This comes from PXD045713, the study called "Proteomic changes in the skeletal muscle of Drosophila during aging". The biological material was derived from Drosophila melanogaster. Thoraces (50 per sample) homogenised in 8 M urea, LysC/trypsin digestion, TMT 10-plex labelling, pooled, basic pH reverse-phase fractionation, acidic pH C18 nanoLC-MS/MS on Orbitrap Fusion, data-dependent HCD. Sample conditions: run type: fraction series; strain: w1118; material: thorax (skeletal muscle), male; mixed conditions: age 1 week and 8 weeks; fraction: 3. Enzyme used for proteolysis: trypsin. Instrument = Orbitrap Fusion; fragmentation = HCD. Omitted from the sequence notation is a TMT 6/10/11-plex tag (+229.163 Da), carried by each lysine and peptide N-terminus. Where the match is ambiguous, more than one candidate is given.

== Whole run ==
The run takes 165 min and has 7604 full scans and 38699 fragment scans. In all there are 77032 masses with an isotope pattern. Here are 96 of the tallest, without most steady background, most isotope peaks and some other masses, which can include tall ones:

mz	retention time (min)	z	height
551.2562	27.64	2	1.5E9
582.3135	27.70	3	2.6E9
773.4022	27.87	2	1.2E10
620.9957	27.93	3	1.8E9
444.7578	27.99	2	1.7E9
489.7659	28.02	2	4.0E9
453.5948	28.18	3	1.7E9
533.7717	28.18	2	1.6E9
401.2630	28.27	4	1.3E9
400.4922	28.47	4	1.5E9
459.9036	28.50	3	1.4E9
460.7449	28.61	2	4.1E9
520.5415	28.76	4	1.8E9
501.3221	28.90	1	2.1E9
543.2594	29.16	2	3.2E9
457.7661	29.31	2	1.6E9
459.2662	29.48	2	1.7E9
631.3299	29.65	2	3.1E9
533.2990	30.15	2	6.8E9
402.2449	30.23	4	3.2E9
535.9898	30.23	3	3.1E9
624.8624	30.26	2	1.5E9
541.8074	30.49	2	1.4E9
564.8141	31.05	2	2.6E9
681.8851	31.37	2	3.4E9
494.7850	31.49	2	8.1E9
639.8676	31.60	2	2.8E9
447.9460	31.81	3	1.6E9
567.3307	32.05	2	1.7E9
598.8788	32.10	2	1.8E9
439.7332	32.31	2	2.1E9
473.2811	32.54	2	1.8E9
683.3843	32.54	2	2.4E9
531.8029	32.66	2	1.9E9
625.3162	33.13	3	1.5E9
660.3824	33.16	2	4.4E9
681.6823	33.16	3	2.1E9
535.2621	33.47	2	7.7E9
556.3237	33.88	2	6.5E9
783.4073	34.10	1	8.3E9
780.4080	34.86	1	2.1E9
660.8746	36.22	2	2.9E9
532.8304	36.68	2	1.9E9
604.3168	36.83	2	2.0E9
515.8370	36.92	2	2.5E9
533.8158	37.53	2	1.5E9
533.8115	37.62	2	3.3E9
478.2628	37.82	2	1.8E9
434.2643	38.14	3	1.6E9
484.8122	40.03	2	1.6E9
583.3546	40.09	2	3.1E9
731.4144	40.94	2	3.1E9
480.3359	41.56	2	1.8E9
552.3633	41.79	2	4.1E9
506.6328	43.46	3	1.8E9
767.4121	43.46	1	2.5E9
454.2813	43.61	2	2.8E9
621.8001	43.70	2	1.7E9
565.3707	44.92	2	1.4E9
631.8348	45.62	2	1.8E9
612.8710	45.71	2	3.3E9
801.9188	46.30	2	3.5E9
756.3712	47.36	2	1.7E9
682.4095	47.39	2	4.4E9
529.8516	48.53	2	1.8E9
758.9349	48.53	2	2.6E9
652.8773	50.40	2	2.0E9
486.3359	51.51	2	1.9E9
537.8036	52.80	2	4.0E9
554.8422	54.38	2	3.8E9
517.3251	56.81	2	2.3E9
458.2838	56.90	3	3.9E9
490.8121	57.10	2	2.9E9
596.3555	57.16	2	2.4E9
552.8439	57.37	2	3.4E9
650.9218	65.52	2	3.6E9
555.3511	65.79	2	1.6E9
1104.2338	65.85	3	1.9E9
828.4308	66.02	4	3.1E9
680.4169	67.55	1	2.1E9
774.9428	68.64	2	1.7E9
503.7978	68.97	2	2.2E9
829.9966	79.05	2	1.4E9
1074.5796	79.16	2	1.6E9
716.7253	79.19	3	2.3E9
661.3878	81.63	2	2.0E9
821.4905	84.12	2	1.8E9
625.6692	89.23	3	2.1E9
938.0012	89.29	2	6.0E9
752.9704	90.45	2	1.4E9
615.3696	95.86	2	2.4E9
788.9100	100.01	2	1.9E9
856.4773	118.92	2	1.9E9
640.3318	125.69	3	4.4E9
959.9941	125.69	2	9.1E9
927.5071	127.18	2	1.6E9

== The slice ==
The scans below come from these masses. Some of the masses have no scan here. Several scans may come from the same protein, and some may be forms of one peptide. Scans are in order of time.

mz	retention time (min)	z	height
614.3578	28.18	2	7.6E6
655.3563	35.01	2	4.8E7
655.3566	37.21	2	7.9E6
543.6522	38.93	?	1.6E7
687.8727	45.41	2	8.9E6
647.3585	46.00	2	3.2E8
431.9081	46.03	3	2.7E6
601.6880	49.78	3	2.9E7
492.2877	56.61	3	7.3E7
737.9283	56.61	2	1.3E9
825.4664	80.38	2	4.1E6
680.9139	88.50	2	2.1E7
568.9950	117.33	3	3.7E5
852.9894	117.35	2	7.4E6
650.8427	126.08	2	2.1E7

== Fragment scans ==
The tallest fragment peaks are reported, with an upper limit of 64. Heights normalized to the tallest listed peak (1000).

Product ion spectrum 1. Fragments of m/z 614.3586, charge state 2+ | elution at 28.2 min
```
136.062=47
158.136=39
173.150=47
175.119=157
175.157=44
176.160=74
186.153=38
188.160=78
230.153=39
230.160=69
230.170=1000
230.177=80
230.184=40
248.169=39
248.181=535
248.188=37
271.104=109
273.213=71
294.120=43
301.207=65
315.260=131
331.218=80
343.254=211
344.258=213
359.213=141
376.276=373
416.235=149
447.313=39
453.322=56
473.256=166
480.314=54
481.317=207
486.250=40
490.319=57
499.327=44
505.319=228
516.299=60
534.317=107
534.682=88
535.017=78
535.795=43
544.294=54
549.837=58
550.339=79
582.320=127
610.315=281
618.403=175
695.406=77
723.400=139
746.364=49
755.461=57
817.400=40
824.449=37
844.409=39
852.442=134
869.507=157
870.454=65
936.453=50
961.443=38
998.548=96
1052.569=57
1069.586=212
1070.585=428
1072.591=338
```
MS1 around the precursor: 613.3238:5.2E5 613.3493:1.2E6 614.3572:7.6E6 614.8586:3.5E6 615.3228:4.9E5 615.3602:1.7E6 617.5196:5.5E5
Interpretation: EGGHIEK (99%)
Peak assignments:
tag ion	230.170
a1	331.218
b1	359.213
y1	376.276
b2	416.235
b3	473.256
y2	505.319
a4	582.320
b4	610.315
y3	618.403
a5	695.406
b5	723.400
y4	755.461
a6	824.449
b6	852.442
y6	869.507

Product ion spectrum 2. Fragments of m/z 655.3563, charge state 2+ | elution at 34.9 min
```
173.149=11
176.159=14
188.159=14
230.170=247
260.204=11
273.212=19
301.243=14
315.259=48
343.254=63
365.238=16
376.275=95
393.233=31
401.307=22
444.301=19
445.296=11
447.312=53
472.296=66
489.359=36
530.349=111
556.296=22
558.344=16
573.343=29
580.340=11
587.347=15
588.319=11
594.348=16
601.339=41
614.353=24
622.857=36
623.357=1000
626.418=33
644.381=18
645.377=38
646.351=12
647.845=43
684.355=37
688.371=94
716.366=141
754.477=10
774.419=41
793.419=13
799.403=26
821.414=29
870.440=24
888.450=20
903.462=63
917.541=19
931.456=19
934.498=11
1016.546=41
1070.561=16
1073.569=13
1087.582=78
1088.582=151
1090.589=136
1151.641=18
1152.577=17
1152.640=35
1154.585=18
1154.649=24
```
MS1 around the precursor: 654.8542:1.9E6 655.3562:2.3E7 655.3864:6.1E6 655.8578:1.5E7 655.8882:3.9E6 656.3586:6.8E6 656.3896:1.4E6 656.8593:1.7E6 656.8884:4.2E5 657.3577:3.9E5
Interpretation: LEEDM[+15.9949]AK (99%)
Peak assignments:
tag ion	230.170
a1	315.259
b1	343.254
y1	376.275
a2	444.301
y2	447.312
b2	472.296
y3-CH4SO	530.349
a3	573.343
y3	594.348
b3	601.339
precursor-CH4SO^2	623.357
y4-CH4SO	645.377
precursor-H2O^2	646.351
a4	688.371
b4	716.366
y5-CH4SO	774.419
b5-CH4SO	799.403
b6-CH4SO	870.440
y6-CH4SO	903.462

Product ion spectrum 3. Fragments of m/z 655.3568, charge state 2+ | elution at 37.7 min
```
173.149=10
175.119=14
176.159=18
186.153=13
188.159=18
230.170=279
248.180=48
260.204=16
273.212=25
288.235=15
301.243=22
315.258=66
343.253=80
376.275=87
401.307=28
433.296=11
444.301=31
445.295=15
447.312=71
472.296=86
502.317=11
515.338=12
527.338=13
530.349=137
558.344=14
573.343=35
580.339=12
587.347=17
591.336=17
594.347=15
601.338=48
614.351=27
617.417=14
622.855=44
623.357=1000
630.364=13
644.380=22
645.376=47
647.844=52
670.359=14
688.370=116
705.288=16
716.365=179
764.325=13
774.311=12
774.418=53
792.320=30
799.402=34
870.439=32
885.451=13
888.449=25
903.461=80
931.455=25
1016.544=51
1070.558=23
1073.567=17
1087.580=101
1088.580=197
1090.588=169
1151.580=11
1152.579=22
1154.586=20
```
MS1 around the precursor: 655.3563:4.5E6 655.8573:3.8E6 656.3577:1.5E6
The same precursor as scan 2, but 3 min later. Recurring here: that scan's b1, b2, b3, b4, y1, y2 and y3.
Interpretation: LEEDM[+15.9949]AK (99%)
Peak assignments:
tag ion	230.170
a1	315.258
b1	343.253
y1	376.275
a2	444.301
y2	447.312
b2	472.296
y3-CH4SO	530.349
a3	573.343
y3	594.347
b3	601.338
precursor-CH4SO^2	623.357
y4-CH4SO	645.376
a4	688.370
b4	716.365
y5-CH4SO	774.418
b5-CH4SO	799.402
b6-CH4SO	870.439
y6-CH4SO	903.461

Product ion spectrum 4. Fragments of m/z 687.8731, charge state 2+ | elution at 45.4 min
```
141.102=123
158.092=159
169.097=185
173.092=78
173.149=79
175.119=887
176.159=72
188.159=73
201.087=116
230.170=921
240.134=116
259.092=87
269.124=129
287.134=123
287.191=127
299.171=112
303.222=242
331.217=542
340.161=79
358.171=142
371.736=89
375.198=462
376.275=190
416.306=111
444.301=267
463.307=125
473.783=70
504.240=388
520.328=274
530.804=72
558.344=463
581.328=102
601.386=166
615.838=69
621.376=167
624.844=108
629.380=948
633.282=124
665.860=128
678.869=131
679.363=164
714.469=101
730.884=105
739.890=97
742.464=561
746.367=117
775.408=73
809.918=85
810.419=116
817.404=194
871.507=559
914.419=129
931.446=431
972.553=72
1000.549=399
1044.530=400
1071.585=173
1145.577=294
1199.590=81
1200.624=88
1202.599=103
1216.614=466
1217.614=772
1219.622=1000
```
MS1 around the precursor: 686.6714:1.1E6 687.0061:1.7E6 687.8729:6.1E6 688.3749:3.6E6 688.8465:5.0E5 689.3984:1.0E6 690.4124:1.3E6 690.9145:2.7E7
Interpretation: TINAIEEAER (99%)
Peak assignments:
y1-NH3	158.092
int EA-CO	173.092
y1	175.119
int EA	201.087
tag ion	230.170
int EE	259.092
y2-NH3	287.134
int INA	299.171
a1	303.222
b1	331.217
y3-NH3	358.171
y3	375.198
a2	416.306
b2	444.301
y4	504.240
b3	558.344
a4	601.386
b4	629.380
y5	633.282
precursor-H2O^2	678.869
precursor-NH3^2	679.363
a5	714.469
b5	742.464
y6	746.367
y7	817.404
b6	871.507
y8-NH3	914.419
y8	931.446
a7	972.553
b7	1000.549
y9	1044.530
b8	1071.585
b9	1200.624

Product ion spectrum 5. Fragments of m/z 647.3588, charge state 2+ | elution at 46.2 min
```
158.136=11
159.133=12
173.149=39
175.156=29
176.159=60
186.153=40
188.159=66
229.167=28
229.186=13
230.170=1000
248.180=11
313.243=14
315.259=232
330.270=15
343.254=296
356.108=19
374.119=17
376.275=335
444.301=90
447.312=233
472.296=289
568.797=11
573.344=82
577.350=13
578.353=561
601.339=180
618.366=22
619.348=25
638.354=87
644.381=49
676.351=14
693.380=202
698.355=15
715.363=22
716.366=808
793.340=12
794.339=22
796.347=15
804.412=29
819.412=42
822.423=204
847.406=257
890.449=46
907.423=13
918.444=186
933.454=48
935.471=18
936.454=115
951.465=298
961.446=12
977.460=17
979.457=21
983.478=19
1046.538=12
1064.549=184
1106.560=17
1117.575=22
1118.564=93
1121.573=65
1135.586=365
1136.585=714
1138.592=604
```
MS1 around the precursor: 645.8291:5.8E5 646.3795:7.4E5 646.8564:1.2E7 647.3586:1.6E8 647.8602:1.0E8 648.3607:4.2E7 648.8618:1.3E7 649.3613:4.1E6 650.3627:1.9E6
Compared with scan 2, this peptide measures about 16.00 Da lighter. Recurring here: that scan's b1, b2, b3, b4, y1 and y2. Shifted by that mass: scan 2's y3 to 578.353.
Interpretation: LEEDMAK (99%)
Peak assignments:
tag ion	230.170
a1	315.259
b1	343.254
int EED-H2O	356.108
int EED	374.119
y1	376.275
a2	444.301
y2	447.312
b2	472.296
a3	573.344
y3	578.353
b3	601.339
precursor-H2O^2	638.354
y4-NH3	676.351
y4	693.380
b4-H2O	698.355
b4	716.366
y5-H2O	804.412
a5	819.412
y5	822.423
b5	847.406
a6	890.449
b6	918.444
y6-H2O	933.454
y6	951.465

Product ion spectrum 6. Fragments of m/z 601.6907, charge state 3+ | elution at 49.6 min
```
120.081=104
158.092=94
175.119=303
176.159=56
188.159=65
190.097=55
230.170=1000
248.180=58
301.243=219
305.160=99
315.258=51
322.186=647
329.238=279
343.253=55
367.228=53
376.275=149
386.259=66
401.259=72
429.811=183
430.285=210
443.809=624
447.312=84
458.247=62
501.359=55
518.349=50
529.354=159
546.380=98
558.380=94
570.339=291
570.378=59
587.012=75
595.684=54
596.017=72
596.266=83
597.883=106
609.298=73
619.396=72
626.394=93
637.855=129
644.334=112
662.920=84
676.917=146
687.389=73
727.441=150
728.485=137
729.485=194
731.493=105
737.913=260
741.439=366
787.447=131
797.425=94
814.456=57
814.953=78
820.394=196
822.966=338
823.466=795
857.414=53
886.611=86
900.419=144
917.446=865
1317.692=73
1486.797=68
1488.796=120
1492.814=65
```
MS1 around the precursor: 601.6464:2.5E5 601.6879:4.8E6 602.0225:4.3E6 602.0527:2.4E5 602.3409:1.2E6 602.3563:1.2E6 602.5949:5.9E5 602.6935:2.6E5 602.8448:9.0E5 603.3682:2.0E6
Interpretation: VTVKPPNGTEFR (99%)
Peak assignments:
imm(F)	120.081
y1-NH3	158.092
y1	175.119
tag ion	230.170
a1	301.243
y2-NH3	305.160
y2	322.186
b1	329.238
b2	430.285
b4^2	443.809
a3	501.359
b3	529.354
int TVK	558.380
precursor-H2O^3	595.684
precursor-NH3^3	596.017
int PPNGTE	596.266
b7^2	597.883
y5	609.298
b8^2	626.394
y9^2	637.855
b9^2	676.917
y10^2	687.389
y11^2	737.913
b10^2	741.439
y7	820.394
b4	886.611
y8-NH3	900.419
y8	917.446

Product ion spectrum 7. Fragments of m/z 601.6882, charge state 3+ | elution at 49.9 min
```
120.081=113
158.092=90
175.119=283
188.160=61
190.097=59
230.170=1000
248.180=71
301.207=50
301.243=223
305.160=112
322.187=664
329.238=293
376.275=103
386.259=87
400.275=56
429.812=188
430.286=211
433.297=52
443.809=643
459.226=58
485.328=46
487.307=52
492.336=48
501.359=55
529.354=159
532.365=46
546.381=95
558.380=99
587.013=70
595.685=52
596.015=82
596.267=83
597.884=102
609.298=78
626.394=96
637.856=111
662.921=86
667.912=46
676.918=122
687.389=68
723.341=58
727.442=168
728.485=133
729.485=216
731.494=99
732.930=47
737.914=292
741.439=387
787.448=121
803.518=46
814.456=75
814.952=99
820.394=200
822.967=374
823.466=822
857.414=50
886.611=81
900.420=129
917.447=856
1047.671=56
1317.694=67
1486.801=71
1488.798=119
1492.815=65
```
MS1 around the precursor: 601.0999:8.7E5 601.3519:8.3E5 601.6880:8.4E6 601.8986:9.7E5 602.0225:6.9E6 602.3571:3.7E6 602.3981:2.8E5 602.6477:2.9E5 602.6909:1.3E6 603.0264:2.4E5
Same precursor as scan 6 and at about the same time. Recurring here: scan 6's y1, y2, y5, y7, y8, y9^2, y10^2 and y11^2.
Interpretation: VTVKPPNGTEFR (99%)
Peak assignments:
imm(F)	120.081
y1-NH3	158.092
y1	175.119
tag ion	230.170
a1	301.243
y2-NH3	305.160
y2	322.187
b1	329.238
b2	430.286
b4^2	443.809
y8^2	459.226
b5^2	492.336
a3	501.359
b3	529.354
int TVK	558.380
precursor-H2O^3	595.685
precursor-NH3^3	596.015
int PPNGTE	596.267
b7^2	597.884
y5	609.298
b8^2	626.394
y9^2	637.856
b9-H2O^2	667.912
b9^2	676.918
y10^2	687.389
y6	723.341
b10-NH3^2	732.930
y11^2	737.914
b10^2	741.439
y7	820.394
b4	886.611
y8-NH3	900.420
y8	917.447

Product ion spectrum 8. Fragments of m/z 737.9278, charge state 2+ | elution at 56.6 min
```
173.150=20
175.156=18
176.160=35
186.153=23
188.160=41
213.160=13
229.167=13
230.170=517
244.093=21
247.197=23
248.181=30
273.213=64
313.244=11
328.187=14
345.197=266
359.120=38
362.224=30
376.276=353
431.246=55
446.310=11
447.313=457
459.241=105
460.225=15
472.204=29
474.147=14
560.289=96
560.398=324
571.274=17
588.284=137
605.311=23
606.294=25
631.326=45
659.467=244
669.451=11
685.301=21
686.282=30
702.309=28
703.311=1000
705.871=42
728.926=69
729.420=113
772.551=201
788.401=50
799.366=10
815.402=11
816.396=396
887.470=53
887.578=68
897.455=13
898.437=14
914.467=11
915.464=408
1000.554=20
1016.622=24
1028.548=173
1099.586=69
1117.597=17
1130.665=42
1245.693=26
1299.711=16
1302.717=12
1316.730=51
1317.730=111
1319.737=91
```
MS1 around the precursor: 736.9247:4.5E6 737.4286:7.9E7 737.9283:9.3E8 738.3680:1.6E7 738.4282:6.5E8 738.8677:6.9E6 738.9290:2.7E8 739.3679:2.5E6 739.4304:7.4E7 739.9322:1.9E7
Interpretation: DNEDIVIAK (99%)
Peak assignments:
int IV	213.160
tag ion	230.170
int NE	244.093
int DIV	328.187
b1	345.197
int NED	359.120
y1	376.276
a2	431.246
y2	447.313
b2	459.241
int NEDI	472.204
a3	560.289
y3	560.398
b3	588.284
y4	659.467
b4-H2O	685.301
b4-NH3	686.282
b4	703.311
precursor-H2O^2	728.926
precursor-NH3^2	729.420
y5	772.551
a5	788.401
b5-NH3	799.366
b5	816.396
a6	887.470
y6	887.578
b6-H2O	897.455
b6-NH3	898.437
b6	915.464
a7	1000.554
y7	1016.622
b7	1028.548
b8	1099.586
y8	1130.665

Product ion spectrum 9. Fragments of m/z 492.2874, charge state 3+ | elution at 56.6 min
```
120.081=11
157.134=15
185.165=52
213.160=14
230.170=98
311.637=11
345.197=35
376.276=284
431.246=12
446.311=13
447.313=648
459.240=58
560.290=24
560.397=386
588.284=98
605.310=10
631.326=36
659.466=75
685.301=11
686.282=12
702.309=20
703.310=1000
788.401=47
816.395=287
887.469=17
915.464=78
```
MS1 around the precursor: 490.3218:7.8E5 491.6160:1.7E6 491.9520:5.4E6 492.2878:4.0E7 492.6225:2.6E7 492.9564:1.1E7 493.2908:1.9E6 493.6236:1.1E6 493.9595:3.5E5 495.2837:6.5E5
The same neutral mass as scan 8, at another charge and at about the same time. The peaks in common include scan 8's b3, b4, b5, b6, y1, y2, y3 and y4.
Interpretation: DNEDIVIAK (99%)
Peak assignments:
int IV-CO	185.165
int IV	213.160
tag ion	230.170
b1	345.197
y1	376.276
a2	431.246
y2	447.313
b2	459.240
a3	560.290
y3	560.397
b3	588.284
y4	659.466
b4-H2O	685.301
b4-NH3	686.282
b4	703.310
a5	788.401
b5	816.395
a6	887.469
b6	915.464

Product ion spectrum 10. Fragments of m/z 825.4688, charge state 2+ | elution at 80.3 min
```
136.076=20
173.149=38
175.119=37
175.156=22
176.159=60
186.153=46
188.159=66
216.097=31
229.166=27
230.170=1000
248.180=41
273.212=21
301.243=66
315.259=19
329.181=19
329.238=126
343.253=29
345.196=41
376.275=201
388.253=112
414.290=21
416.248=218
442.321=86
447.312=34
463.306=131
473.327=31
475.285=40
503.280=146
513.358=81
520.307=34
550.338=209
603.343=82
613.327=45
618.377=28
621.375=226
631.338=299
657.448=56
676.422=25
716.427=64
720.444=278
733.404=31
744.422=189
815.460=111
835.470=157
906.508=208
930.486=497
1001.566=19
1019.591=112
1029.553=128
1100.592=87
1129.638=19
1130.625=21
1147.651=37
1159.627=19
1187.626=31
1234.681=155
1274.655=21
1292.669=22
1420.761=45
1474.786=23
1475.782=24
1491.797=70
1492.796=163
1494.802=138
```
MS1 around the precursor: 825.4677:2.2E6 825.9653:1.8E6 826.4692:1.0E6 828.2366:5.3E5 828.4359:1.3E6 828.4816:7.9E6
Interpretation: WSQLADVASSK (99%)
Peak assignments:
int SQ	216.097
tag ion	230.170
int SQL	329.181
y1	376.275
a1	388.253
b1	416.248
y2	463.306
a2	475.285
b2	503.280
y3	550.338
a3	603.343
b3-H2O	613.327
y4	621.375
b3	631.338
a4	716.427
y5	720.444
b4	744.422
b5	815.460
y6	835.470
y7	906.508
b6	930.486
a7	1001.566
y8	1019.591
b7	1029.553
b8	1100.592
y9-H2O	1129.638
y9-NH3	1130.625
y9	1147.651
a9	1159.627
b9	1187.626
y10	1234.681
b10	1274.655

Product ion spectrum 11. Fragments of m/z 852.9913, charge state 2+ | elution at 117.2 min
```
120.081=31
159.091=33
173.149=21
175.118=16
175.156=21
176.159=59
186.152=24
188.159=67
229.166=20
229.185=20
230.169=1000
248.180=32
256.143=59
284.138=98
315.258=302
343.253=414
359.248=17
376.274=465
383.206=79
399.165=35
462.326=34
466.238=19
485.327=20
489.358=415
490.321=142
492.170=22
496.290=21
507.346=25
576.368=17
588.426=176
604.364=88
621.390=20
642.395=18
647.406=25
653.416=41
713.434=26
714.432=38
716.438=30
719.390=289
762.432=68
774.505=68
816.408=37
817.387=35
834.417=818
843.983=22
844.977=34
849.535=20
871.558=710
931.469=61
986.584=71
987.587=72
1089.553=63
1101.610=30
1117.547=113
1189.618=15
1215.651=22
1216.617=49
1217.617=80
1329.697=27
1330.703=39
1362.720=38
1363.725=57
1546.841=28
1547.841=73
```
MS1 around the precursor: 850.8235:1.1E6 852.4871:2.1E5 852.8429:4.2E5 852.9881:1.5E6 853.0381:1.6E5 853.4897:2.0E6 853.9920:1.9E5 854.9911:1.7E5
Interpretation: IFNDDPWVLK (99%)
Peak assignments:
imm(F)	120.081
imm(W)	159.091
tag ion	230.169
int PW-CO	256.143
int PW	284.138
a1	315.258
b1	343.253
y1-NH3	359.248
y1	376.274
int PWV	383.206
int DPW	399.165
a2	462.326
y2	489.358
b2	490.321
int FNDD	492.170
int PWVL	496.290
a3	576.368
y3	588.426
b3	604.364
b4	719.390
y4	774.505
b5-H2O	816.408
b5-NH3	817.387
b5	834.417
precursor-H2O^2	843.983
y5	871.558
b6	931.469
y6	986.584
y6 13C	987.587
a7	1089.553
y7	1101.610
b7	1117.547
y8	1215.651
b8	1216.617
b9	1329.697
b9 13C	1330.703
y9	1362.720
y9 13C	1363.725

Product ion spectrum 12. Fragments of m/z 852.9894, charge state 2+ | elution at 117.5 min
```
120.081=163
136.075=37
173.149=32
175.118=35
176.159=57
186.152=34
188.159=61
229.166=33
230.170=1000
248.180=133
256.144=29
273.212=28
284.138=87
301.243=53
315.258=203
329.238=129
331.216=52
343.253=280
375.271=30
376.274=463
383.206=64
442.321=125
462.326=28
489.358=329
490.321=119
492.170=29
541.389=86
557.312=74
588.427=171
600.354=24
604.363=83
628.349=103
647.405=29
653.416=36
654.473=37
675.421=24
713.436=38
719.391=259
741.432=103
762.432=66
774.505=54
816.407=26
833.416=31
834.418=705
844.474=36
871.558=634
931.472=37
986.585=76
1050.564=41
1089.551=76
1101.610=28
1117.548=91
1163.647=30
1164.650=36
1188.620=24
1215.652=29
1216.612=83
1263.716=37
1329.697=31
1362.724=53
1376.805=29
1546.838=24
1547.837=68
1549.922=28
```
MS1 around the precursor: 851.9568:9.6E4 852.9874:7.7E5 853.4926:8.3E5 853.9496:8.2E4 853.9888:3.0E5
Same precursor as scan 11 and at about the same time. The peaks in common include scan 11's y2, y3, y4, y5, y6, y7, y8 and y9.
Interpretation: IFNDDPWVLK (99%)
Peak assignments:
imm(F)	120.081
tag ion	230.170
int PW-CO	256.144
int PW	284.138
a1	315.258
b1	343.253
y1	376.274
int PWV	383.206
a2	462.326
y2	489.358
b2	490.321
int FNDD	492.170
y3	588.427
b3	604.363
b4	719.391
y4	774.505
b5-H2O	816.407
b5	834.418
precursor-NH3^2	844.474
y5	871.558
b6	931.472
y6	986.585
a7	1089.551
y7	1101.610
b7	1117.548
a8	1188.620
y8	1215.652
b8	1216.612
b9	1329.697
y9	1362.724

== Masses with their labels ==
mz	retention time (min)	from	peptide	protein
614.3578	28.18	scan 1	EGGHIEK	Pdi
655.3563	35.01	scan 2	LEEDM[+15.9949]AK	Pdi
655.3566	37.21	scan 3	LEEDM[+15.9949]AK	Pdi
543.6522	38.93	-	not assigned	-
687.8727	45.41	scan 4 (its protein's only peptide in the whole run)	TINAIEEAER	IKKbeta (rests on one peptide)
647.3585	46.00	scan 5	LEEDMAK	Pdi
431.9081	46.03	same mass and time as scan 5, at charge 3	LEEDMAK	Pdi
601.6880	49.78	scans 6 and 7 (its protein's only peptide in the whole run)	VTVKPPNGTEFR	Sgt1 (rests on one peptide)
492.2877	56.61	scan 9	DNEDIVIAK	Pdi
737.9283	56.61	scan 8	DNEDIVIAK	Pdi
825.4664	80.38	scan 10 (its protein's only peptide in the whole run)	WSQLADVASSK	beta'COP (rests on one peptide)
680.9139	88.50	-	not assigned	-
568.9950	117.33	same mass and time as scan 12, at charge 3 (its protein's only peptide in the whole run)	IFNDDPWVLK	IPP (rests on one peptide)
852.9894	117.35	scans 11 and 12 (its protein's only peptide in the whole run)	IFNDDPWVLK	IPP (rests on one peptide)
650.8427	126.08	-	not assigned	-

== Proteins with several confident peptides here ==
- Scans 1, 2, 3, 5, 8 and 9: 3 peptides of Protein disulfide-isomerase (Pdi, P54399). These scans cover residues 264-270, 320-326 and 416-424 of its 496 residues.